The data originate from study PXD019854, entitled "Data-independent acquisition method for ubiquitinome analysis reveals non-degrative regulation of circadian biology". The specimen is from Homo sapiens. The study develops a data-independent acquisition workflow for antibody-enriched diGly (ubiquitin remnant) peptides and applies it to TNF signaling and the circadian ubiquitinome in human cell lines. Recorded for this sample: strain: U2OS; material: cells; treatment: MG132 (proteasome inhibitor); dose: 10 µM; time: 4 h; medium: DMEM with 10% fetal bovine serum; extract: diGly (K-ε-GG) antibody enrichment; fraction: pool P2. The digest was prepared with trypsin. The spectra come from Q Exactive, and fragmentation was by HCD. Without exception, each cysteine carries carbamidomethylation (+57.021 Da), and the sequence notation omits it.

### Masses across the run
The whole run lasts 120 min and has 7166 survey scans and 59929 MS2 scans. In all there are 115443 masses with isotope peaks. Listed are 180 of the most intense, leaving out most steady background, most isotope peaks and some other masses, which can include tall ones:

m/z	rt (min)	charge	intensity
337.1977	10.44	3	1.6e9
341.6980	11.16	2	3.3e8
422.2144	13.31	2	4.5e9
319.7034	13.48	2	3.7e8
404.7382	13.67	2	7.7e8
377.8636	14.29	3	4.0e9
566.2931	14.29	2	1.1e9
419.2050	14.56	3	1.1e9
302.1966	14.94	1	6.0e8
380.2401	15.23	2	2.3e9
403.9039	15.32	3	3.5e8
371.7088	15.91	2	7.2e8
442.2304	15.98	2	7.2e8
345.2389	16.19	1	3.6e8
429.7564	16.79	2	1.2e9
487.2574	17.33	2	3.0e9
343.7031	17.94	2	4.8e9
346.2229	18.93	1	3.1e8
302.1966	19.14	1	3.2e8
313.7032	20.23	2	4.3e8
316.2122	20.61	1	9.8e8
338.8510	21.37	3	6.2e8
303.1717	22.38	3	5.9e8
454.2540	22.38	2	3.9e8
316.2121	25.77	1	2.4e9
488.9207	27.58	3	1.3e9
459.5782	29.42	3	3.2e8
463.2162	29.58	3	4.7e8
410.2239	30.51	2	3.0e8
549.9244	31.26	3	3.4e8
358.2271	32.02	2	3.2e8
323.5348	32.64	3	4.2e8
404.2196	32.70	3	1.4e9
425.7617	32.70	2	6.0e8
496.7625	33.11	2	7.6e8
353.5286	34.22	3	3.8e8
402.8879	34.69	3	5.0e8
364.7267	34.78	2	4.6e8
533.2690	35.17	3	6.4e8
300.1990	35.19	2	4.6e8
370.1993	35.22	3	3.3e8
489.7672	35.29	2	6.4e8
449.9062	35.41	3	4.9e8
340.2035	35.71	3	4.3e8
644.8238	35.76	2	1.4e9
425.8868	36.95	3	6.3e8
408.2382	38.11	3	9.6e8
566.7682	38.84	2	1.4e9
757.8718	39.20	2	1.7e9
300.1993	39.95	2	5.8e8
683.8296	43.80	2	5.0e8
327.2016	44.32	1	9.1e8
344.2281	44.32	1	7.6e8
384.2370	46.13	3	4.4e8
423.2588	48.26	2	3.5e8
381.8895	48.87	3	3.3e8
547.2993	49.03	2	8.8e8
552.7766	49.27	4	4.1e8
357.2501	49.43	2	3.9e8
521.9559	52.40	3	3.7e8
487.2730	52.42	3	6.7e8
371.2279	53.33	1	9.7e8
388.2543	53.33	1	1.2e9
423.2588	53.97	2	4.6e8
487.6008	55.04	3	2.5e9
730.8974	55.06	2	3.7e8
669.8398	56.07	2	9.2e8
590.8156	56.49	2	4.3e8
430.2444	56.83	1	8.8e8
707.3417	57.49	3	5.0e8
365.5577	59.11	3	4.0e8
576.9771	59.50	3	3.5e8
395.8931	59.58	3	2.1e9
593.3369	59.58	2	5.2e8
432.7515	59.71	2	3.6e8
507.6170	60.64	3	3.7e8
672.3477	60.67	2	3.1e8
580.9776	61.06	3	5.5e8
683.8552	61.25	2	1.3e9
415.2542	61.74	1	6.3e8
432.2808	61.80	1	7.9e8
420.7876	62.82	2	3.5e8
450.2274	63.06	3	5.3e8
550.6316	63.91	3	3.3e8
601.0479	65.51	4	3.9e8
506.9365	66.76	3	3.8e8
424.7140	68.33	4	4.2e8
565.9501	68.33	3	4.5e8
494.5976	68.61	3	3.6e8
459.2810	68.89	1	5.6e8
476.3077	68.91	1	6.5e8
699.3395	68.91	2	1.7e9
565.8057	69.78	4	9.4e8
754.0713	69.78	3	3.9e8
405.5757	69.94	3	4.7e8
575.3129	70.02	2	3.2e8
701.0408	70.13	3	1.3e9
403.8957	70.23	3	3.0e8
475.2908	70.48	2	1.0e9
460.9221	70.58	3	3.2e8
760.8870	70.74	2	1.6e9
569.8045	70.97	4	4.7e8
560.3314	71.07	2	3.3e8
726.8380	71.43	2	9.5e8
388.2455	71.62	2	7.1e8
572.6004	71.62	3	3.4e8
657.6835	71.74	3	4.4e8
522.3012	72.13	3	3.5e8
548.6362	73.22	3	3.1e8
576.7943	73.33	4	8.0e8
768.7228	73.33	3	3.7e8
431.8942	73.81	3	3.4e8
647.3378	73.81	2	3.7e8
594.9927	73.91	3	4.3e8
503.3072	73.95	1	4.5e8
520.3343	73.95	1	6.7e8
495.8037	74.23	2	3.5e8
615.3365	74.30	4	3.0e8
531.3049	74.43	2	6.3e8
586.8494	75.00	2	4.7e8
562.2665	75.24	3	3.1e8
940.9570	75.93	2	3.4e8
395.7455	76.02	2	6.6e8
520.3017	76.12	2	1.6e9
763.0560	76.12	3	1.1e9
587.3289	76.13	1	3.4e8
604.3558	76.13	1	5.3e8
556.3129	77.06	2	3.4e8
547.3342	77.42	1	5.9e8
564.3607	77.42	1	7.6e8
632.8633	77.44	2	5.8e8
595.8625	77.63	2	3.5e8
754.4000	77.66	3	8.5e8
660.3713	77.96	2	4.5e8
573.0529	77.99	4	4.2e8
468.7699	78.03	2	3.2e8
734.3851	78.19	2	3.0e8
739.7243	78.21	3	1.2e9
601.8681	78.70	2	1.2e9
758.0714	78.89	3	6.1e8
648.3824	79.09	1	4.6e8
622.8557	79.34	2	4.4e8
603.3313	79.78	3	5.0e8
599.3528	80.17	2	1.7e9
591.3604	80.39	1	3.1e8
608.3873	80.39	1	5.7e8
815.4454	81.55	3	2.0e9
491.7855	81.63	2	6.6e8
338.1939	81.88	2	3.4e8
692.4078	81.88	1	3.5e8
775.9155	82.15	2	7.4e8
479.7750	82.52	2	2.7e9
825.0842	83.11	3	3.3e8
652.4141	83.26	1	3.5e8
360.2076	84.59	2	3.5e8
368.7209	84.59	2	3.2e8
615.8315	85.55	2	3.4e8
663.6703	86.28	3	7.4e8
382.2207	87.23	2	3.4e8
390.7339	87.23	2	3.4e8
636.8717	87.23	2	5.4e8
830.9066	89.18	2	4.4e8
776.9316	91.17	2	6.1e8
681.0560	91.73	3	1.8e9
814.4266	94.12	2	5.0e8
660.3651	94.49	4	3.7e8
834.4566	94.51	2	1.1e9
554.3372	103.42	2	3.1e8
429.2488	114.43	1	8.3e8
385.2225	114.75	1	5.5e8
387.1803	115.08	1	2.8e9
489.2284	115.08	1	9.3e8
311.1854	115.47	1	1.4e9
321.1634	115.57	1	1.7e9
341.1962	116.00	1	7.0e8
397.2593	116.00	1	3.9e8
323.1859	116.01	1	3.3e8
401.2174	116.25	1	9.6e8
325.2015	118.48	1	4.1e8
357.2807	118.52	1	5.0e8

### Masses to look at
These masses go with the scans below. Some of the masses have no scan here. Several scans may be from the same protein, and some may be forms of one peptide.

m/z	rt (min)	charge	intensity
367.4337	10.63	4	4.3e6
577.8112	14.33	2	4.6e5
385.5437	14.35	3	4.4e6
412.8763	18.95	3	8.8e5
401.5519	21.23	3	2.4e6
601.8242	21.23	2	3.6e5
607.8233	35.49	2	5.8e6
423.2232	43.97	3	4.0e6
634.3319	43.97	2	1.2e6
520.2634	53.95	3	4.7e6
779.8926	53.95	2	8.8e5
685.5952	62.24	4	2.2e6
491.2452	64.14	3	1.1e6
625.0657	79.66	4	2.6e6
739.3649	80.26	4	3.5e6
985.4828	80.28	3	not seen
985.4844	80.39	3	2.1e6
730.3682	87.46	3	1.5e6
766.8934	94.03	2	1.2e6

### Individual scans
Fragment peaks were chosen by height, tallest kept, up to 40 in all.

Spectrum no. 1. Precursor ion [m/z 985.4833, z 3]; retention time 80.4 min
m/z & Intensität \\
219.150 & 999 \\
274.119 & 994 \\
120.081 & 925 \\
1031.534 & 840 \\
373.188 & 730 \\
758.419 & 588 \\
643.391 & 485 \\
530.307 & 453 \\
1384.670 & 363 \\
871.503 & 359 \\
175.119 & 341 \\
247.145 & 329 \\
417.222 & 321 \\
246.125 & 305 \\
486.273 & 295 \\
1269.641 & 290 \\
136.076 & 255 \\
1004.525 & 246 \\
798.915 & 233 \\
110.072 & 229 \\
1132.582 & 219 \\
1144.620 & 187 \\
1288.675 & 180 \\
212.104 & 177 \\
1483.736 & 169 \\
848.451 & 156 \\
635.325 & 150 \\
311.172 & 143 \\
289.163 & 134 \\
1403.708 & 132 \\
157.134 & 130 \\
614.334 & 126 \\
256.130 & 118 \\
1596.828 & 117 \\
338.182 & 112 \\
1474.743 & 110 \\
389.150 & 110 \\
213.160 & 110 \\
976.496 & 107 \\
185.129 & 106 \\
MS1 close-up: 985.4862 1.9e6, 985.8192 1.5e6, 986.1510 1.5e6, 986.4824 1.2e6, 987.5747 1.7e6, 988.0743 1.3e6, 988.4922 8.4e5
What each peak is:
110.072 immonium H
120.081 immonium F
136.076 immonium Y
175.119 y1
212.104 PN internal
219.150 a2
247.145 b2
289.163 y2
311.172 PNV internal
389.150 CLD internal
417.222 y3
530.307 y4
643.391 y5
758.419 y6
871.503 y7
1031.534 y8
1144.620 y9
1288.675 y11
1403.708 y12
1474.743 y13
Shortlist:
1. FVSK(+114.04)M(+15.99)FHPNVYADGSICLDILQNR (almost certain, 99%)
Source protein: Ubiquitin-conjugating enzyme E2 A (UBE2A, P49459)

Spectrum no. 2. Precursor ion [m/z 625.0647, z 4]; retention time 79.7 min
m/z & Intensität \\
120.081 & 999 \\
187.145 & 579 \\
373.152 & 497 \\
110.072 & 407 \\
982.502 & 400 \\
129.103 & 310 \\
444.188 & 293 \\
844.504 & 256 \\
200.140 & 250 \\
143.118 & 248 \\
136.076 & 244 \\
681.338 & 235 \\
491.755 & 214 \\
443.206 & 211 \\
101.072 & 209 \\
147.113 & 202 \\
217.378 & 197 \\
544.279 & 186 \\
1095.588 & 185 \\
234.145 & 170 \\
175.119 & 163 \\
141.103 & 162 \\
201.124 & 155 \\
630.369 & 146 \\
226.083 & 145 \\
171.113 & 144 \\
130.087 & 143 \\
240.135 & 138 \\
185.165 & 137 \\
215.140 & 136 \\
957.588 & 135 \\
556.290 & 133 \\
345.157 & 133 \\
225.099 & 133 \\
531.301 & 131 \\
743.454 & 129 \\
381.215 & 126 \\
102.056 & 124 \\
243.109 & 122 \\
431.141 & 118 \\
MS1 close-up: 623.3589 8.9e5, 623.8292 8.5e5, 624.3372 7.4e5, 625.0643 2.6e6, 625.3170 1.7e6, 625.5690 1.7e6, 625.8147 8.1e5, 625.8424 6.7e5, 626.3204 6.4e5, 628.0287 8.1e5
What each peak is:
101.072 a1
102.056 immonium E
110.072 immonium H
120.081 immonium F
129.103 y1-H2O
130.087 y1-NH3
136.076 immonium Y
143.118 LG-CO internal
147.113 y1
171.113 LG internal
187.145 TL-CO internal
201.124 IS internal
215.140 TL internal
225.099 b2-H2O
226.083 b2-NH3
234.145 y2
243.109 b2
373.152 b3-NH3
381.215 y3
431.141 GDEE internal
443.206 b4-H2O
444.188 b4-NH3
491.755 y8^2
544.279 y4
556.290 b5-H2O
681.338 y5
982.502 y8
1095.588 y9
Shortlist:
1. QNFALGK(+114.04)GDEEVISTLHYFSK (highly likely, 90%)
Source protein: DCC-interacting protein 13-beta (APPL2, Q8NEU8)

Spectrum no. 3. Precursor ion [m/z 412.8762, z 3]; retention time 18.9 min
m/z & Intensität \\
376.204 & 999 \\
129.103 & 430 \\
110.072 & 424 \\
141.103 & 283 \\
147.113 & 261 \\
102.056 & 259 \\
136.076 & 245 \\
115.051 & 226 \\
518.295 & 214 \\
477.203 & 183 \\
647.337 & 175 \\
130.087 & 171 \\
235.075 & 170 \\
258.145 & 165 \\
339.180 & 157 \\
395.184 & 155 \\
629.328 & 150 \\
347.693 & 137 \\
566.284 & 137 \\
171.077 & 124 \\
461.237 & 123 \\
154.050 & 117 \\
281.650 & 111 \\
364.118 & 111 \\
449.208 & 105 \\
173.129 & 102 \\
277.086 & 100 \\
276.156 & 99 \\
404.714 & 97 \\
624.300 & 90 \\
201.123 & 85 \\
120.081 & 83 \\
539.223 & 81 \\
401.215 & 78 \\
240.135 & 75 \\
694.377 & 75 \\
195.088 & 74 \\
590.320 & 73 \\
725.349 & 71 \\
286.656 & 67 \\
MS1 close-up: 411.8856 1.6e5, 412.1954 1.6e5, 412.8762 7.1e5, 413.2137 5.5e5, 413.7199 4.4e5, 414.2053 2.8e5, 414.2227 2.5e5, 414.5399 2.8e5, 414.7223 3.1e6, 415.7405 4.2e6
What each peak is:
102.056 immonium E
129.103 y1-H2O
130.087 y1-NH3
147.113 y1
173.129 a2
201.123 b2
258.145 y2-H2O
276.156 y2
364.118 SM(+15.99)E internal
449.208 a4
477.203 b4
518.295 y3
629.328 y4-H2O
647.337 y4
Shortlist:
1. LSM(+15.99)EIEK(+114.04)EK (almost certain, 99%)
Source protein: Merlin (NF2, P35240)

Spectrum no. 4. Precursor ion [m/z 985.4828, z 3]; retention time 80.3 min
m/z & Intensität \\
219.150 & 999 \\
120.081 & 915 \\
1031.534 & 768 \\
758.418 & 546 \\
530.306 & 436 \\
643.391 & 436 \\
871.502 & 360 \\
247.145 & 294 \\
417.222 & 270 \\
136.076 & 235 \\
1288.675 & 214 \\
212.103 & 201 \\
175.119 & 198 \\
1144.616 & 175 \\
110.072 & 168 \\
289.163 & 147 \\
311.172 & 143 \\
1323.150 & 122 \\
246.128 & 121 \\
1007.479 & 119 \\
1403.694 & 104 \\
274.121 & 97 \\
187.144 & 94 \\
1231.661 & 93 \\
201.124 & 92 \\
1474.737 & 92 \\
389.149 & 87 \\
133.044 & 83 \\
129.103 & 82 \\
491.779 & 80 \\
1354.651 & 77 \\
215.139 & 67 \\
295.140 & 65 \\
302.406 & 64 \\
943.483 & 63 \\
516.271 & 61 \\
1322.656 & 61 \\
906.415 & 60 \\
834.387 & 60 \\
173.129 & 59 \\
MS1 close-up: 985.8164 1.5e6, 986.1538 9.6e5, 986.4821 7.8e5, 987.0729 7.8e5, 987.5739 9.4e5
The same precursor as scan 1 and at about the same time. Shared peaks include that scan's y5, y6, y7, y8, y9, y11, y12 and y13.
What each peak is:
110.072 immonium H
120.081 immonium F
133.044 immonium C(cam)
136.076 immonium Y
173.129 SI-CO internal
175.119 y1
201.124 SI internal
212.103 PN internal
219.150 a2
246.128 IC-CO internal
247.145 b2
274.121 IC internal
289.163 y2
311.172 PNV internal
389.149 CLD internal
417.222 y3
516.271 y8^2
530.306 y4
643.391 y5
758.418 y6
871.502 y7
943.483 b7-CH4SO
1007.479 b7
1031.534 y8
1144.616 y9
1231.661 y10
1288.675 y11
1322.656 y22-CH4SO^2
1323.150 y22-CH4SO^2 isotope
1354.651 y22^2
1403.694 y12
1474.737 y13
Shortlist:
1. FVSK(+114.04)M(+15.99)FHPNVYADGSICLDILQNR (almost certain, 99%)
Source protein: Ubiquitin-conjugating enzyme E2 A (UBE2A, P49459)

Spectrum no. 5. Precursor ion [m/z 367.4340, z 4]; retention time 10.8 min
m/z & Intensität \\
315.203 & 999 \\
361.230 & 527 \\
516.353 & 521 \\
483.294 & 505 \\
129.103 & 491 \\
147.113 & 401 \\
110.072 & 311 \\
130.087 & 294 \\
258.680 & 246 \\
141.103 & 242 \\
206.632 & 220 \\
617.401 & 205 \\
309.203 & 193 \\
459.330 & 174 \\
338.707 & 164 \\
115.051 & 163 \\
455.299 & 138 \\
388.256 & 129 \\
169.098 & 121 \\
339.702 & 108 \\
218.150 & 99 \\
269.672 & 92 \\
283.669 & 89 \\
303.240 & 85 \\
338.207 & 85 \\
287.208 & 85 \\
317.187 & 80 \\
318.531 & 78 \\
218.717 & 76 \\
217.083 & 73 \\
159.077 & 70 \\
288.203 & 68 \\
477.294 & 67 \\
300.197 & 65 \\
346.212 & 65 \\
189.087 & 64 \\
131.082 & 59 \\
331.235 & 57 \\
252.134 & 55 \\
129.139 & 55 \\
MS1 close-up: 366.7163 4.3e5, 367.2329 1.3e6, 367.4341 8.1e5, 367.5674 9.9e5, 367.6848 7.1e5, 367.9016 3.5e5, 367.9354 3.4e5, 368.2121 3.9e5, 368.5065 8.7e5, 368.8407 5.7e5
What each peak is: none
Shortlist: no peptide assigned

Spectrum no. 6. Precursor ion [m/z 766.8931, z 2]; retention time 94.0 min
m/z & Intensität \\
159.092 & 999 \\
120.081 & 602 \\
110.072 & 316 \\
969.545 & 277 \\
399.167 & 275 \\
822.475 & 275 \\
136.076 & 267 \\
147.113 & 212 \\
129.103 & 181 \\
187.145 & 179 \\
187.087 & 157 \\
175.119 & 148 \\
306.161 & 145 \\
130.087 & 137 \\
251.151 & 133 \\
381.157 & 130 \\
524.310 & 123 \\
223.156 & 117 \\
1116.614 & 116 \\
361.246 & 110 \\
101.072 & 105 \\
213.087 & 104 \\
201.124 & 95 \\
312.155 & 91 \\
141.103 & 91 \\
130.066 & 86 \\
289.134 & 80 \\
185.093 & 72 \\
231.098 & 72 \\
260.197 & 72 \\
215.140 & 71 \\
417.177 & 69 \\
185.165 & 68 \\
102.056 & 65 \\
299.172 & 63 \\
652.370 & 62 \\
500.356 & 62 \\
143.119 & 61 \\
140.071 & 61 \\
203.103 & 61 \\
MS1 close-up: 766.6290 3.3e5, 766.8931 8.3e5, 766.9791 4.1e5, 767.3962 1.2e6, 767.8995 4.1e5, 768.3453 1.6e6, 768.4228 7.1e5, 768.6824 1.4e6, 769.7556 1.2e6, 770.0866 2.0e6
What each peak is:
101.072 immonium Q
102.056 a1
120.081 immonium F
129.103 y1-H2O
130.087 y1-NH3
136.076 immonium Y
147.113 y1
159.092 immonium W
187.145 TI-CO internal
203.103 a2
213.087 b2-H2O
215.140 TI internal
231.098 b2
260.197 y2
299.172 GLQ internal
361.246 y3
399.167 b3-H2O
417.177 b3
524.310 y4
652.370 y5
822.475 y7
969.545 y8
1116.614 y9
Shortlist:
1. ETWFFGLQYTIK (almost certain, 99%)
Source protein: Merlin (NF2, P35240)

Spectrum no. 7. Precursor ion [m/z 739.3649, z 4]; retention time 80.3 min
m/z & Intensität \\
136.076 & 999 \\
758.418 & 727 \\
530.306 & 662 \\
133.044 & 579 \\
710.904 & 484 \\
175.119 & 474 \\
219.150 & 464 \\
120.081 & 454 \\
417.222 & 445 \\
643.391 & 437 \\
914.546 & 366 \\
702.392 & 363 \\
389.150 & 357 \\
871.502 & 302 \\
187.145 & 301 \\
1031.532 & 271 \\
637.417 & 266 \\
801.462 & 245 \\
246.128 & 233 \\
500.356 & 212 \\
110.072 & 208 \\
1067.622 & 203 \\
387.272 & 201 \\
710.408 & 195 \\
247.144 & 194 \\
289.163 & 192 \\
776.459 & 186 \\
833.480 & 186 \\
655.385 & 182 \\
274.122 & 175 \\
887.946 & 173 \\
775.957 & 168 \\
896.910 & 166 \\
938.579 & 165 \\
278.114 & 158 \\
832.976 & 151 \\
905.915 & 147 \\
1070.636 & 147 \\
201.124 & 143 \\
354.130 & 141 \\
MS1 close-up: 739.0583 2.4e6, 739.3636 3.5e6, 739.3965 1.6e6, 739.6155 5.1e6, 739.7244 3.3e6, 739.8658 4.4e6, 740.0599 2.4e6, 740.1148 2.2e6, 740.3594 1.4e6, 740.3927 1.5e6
The same neutral mass as scan 1, at another charge and at about the same time. Shared peaks include scan 1's y1, y2, y3, y4, y5, y6, y7 and y8.
What each peak is:
110.072 immonium H
120.081 immonium F
133.044 immonium C(cam)
136.076 immonium Y
175.119 y1
201.124 SI internal
219.150 a2
246.128 IC-CO internal
247.144 b2
274.122 IC internal
289.163 y2
389.150 CLD internal
417.222 y3
530.306 y4
643.391 y5
758.418 y6
871.502 y7
896.910 b15-H2O^2
905.915 b15^2
1031.532 y8
Shortlist:
1. FVSK(+114.04)M(+15.99)FHPNVYADGSICLDILQNR (highly likely, 90%)
Source protein: Ubiquitin-conjugating enzyme E2 A (UBE2A, P49459)

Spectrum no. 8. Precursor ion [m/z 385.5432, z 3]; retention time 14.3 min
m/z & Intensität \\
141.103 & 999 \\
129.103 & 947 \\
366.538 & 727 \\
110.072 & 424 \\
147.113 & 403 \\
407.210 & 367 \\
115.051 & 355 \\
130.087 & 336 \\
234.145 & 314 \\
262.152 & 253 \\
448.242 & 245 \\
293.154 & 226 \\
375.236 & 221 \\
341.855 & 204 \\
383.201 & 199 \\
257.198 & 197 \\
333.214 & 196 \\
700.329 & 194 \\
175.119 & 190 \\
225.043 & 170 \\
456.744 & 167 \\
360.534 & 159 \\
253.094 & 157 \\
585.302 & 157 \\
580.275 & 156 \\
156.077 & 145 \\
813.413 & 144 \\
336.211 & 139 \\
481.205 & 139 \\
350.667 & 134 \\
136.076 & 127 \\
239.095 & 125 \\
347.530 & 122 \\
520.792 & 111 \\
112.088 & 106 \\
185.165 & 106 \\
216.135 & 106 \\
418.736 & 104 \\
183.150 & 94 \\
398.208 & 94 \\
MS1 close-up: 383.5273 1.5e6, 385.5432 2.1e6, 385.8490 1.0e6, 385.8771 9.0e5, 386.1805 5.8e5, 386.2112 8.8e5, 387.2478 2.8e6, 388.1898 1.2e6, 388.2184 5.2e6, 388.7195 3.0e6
What each peak is:
110.072 immonium H
129.103 y1-H2O
130.087 y1-NH3
147.113 y1
216.135 y2-H2O
234.145 y2
293.154 y5^2
333.214 y3
350.667 y6^2
398.208 y7-H2O^2
407.210 y7^2
448.242 y4
456.744 y8^2
481.205 LDHD internal
585.302 y5
700.329 y6
813.413 y7
Shortlist:
1. K(+114.04)VLDHDVSK (almost certain, 99%)
Source protein: Merlin (NF2, P35240)

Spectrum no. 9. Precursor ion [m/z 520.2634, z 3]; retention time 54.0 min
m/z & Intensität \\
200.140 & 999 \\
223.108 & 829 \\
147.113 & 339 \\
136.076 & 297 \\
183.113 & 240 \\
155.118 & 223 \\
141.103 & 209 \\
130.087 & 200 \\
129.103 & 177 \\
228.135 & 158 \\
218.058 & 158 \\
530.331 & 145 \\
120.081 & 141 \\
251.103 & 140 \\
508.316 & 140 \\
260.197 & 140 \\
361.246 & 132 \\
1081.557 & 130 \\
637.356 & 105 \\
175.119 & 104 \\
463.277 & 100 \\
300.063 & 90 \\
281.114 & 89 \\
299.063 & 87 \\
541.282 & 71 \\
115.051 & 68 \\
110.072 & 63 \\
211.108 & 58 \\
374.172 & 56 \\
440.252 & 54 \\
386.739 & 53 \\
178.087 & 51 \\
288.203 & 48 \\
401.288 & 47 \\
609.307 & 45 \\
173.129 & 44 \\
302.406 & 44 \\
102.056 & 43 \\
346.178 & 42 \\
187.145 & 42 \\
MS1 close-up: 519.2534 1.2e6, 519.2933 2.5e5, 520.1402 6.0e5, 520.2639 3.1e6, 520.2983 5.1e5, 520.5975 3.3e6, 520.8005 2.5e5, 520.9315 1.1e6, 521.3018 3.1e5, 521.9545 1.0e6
What each peak is:
102.056 immonium E
120.081 immonium F
129.103 y1-H2O
130.087 y1-NH3
136.076 immonium Y
147.113 y1
200.140 a2
211.108 b2-NH3
223.108 SY-CO internal
228.135 b2
251.103 SY internal
260.197 y2
361.246 y3
440.252 y6^2
508.316 y4
541.282 y8^2
637.356 y5
1081.557 y8
Shortlist:
1. NISYSDK(+114.04)EFTIK (almost certain, 99%)
Source protein: Merlin (NF2, P35240)

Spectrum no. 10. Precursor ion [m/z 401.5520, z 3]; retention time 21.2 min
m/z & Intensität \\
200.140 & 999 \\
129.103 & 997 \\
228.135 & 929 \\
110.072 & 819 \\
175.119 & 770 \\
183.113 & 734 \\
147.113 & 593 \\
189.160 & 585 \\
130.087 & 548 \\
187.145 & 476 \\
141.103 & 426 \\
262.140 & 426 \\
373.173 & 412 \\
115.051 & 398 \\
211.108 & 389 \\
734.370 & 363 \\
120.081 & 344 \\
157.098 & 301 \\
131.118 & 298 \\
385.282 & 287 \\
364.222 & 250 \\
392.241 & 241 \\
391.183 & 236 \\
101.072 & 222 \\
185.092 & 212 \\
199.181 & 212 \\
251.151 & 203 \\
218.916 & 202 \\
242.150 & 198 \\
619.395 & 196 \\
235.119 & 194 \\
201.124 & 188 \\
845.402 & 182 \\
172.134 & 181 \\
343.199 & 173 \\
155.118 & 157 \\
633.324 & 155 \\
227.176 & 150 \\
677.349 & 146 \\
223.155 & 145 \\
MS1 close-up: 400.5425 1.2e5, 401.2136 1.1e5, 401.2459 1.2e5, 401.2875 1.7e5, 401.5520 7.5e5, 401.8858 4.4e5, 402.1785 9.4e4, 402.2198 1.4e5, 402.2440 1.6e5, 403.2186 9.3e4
What each peak is:
101.072 immonium Q
129.103 y1-H2O
130.087 y1-NH3
147.113 y1
200.140 a2
211.108 b2-NH3
228.135 b2
262.140 y2
343.199 LQT internal
373.173 y3-H2O
391.183 y3
633.324 y4
734.370 y5
845.402 y6-NH3
Shortlist:
1. LNLQTK(+114.04)EDK (almost certain, 99%)
Source protein: U11/U12 small nuclear ribonucleoprotein 35 kDa protein (SNRNP35, Q16560)

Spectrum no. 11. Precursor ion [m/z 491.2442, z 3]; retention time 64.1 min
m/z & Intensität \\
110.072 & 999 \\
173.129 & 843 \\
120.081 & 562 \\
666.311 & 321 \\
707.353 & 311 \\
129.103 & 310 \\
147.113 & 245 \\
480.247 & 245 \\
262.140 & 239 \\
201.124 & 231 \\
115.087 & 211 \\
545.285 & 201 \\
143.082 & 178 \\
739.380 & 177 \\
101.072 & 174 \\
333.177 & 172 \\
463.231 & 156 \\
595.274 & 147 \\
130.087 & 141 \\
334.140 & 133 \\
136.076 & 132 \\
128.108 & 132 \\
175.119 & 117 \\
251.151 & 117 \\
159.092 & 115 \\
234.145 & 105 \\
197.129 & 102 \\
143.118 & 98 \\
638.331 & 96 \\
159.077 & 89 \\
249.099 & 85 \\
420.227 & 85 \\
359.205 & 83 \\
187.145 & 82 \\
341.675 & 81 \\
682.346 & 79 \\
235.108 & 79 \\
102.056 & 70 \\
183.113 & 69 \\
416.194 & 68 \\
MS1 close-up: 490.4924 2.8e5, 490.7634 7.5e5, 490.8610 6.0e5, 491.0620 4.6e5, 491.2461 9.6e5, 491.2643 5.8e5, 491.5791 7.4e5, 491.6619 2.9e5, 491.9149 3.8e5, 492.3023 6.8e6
What each peak is:
120.081 immonium F
129.103 y1-H2O
130.087 y1-NH3
136.076 immonium Y
147.113 y1
262.140 y2
333.177 y3
334.140 ADF internal
463.231 b3
480.247 y4
595.274 y5
666.311 y6
707.353 b5
Shortlist:
1. K(+114.04)YGPFVADFADK (almost certain, 99%)
Source protein: ATP synthase peripheral stalk subunit b, mitochondrial (ATP5PB, P24539)

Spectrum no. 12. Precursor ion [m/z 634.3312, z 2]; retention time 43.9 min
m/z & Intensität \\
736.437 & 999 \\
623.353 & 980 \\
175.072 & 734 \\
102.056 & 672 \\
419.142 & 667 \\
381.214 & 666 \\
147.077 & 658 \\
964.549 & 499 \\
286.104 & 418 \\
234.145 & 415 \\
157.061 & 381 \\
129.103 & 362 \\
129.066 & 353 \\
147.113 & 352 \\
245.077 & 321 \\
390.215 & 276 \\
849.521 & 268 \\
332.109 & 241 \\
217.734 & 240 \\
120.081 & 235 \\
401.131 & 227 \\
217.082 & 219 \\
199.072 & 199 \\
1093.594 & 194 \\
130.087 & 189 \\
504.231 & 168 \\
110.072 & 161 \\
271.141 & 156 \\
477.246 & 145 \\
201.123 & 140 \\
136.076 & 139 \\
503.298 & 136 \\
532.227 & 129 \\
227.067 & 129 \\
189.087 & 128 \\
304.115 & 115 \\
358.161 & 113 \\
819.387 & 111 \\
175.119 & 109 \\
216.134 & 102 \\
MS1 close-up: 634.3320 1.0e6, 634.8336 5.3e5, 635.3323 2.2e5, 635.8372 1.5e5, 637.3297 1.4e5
What each peak is:
102.056 immonium E
120.081 immonium F
129.103 y1-H2O
130.087 y1-NH3
147.077 a2
147.113 y1
157.061 b2-H2O
175.072 b2
189.087 SE-CO internal
199.072 SE-H2O internal
216.134 y2-H2O
217.082 SE internal
227.067 ED-H2O internal
234.145 y2
245.077 ED internal
286.104 b3-H2O
304.115 b3
332.109 SED internal
358.161 EDI internal
381.214 y3
390.215 K(+114.04)F internal
401.131 b4-H2O
419.142 b4
477.246 K(+114.04)FS internal
503.298 IK(+114.04)F internal
504.231 a5
532.227 b5
623.353 y4
736.437 y5
849.521 y6
964.549 y7
1093.594 y8
Shortlist:
1. SSEDIIK(+114.04)FSK (almost certain, 99%)
Source protein: Actin-binding LIM protein 1 (ABLIM1, O14639)

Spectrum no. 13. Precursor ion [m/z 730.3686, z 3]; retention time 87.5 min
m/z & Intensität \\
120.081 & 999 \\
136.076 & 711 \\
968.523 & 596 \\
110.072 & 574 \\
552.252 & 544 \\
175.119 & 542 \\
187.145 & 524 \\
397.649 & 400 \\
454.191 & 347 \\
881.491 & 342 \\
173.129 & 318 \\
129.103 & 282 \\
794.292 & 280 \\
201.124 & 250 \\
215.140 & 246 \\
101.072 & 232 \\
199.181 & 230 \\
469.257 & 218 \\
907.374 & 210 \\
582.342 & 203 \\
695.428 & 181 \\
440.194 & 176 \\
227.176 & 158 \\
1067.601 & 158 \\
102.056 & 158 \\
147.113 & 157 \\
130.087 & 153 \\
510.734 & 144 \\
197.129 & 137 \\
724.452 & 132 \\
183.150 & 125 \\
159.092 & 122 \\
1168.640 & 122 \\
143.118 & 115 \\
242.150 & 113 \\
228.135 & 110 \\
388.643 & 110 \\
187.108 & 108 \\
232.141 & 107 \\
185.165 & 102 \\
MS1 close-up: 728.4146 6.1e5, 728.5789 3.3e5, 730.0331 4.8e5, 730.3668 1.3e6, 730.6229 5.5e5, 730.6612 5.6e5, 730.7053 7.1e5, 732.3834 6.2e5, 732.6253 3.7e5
What each peak is:
102.056 immonium E
110.072 immonium H
120.081 immonium F
173.129 TV-CO internal
175.119 y1
187.108 VS internal
187.145 LT-CO internal
197.129 LT-H2O internal
199.181 IL-CO internal
201.124 TV internal
215.140 LT internal
227.176 IL internal
388.643 b6-H2O^2
397.649 b6^2
454.191 b7^2
469.257 y3
510.734 b8^2
552.252 b9-H2O^2
582.342 y4
695.428 y5
794.292 b6
881.491 y7
907.374 b7
968.523 y8
1067.601 y9
1168.640 y10
Shortlist:
1. CHEHTEILTVSGELLFFR at M+1 (almost certain, 99%)
Source protein: Malignant T-cell-amplified sequence 2 (MCTS2, A0A3B3IRV3)

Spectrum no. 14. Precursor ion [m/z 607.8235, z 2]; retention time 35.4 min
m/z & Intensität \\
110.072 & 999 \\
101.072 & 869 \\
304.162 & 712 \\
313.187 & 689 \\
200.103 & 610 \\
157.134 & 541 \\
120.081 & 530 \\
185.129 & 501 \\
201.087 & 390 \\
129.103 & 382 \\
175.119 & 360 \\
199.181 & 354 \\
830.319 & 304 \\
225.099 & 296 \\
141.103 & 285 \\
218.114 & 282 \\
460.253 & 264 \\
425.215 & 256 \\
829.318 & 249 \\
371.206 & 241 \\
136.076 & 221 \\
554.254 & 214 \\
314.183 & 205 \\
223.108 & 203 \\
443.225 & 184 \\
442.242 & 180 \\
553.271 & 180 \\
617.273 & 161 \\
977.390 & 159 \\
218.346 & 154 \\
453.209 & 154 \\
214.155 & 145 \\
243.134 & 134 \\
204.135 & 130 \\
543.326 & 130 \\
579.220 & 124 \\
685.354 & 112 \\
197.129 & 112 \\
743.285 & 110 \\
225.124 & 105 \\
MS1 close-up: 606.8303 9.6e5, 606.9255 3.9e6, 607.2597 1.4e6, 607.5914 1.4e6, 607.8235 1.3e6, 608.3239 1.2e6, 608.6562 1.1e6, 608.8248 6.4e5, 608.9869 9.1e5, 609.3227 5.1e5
What each peak is:
101.072 immonium Q
157.134 a2
185.129 b2
200.103 y2-H2O
201.087 y2-NH3
218.114 y2
313.187 b3
442.242 y3-H2O
443.225 y3-NH3
460.253 y3
Shortlist:
1. LAQLEEAK(+114.04)QA (more likely than not, 75%)
2. none of these (less likely, 25%)
Source protein: ATP synthase peripheral stalk subunit b, mitochondrial (ATP5PB, P24539), if the peptide is right

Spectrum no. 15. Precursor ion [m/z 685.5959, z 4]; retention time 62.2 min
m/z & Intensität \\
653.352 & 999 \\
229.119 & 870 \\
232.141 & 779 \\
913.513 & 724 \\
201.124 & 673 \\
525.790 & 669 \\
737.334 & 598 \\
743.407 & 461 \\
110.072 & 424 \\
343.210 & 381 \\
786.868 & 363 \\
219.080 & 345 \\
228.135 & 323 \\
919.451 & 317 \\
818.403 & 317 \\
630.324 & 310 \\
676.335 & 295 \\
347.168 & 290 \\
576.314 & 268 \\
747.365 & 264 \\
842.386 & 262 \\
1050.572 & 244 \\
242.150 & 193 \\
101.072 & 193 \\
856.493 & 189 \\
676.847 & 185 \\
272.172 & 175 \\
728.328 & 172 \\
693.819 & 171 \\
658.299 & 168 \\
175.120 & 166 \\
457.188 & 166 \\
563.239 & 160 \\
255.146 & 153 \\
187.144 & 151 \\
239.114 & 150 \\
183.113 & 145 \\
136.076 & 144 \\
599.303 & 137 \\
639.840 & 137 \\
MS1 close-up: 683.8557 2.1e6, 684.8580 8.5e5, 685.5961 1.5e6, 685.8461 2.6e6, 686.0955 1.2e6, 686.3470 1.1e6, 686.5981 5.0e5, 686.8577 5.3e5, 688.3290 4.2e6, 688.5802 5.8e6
What each peak is:
101.072 immonium Q
110.072 immonium H
175.120 y1
201.124 a2
228.135 VQ internal
229.119 b2
232.141 y2
239.114 HT internal
242.150 LQ internal
347.168 y3
563.239 y5
599.303 b5
658.299 y13^2
693.819 y14^2
728.328 y15-H2O^2
737.334 y15^2
747.365 y7
786.868 y16^2
818.403 y8
842.386 y17-NH3^2
919.451 y9
Shortlist:
1. VELQEK(+114.04)VVQVSAGDSHTAALTDDGR (almost certain, 99%)
Source protein: Regulator of chromosome condensation (RCC1, P18754)

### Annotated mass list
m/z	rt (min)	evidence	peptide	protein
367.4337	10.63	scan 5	unassigned	-
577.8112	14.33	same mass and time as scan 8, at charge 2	K(+114.04)VLDHDVSK	NF2
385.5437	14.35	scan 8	K(+114.04)VLDHDVSK	NF2
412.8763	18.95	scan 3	LSM(+15.99)EIEK(+114.04)EK	NF2
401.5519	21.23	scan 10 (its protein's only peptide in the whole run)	LNLQTK(+114.04)EDK	SNRNP35 (rests on one peptide)
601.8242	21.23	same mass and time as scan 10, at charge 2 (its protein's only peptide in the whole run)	LNLQTK(+114.04)EDK	SNRNP35 (rests on one peptide)
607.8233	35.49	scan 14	LAQLEEAK(+114.04)QA (uncertain)	ATP5PB, if the peptide is right
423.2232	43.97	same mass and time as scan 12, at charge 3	SSEDIIK(+114.04)FSK	ABLIM1
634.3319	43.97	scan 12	SSEDIIK(+114.04)FSK	ABLIM1
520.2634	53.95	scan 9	NISYSDK(+114.04)EFTIK	NF2
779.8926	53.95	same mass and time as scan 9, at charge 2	NISYSDK(+114.04)EFTIK	NF2
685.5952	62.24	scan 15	VELQEK(+114.04)VVQVSAGDSHTAALTDDGR	RCC1
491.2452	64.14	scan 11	K(+114.04)YGPFVADFADK	ATP5PB
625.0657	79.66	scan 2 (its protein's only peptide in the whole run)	QNFALGK(+114.04)GDEEVISTLHYFSK	APPL2 (rests on one peptide)
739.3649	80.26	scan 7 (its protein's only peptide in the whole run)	FVSK(+114.04)M(+15.99)FHPNVYADGSICLDILQNR	UBE2A (rests on one peptide)
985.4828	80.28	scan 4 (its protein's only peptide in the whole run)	FVSK(+114.04)M(+15.99)FHPNVYADGSICLDILQNR	UBE2A (rests on one peptide)
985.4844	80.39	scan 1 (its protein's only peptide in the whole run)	FVSK(+114.04)M(+15.99)FHPNVYADGSICLDILQNR	UBE2A (rests on one peptide)
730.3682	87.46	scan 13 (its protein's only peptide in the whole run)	CHEHTEILTVSGELLFFR at M+1	MCTS2 (rests on one peptide)
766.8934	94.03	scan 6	ETWFFGLQYTIK	NF2

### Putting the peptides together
- Scans 3, 6, 8 and 9: 4 peptides of Merlin (NF2, P35240). These scans cover residues 58-69, 80-88, 263-274 and 517-525 of its 595 residues.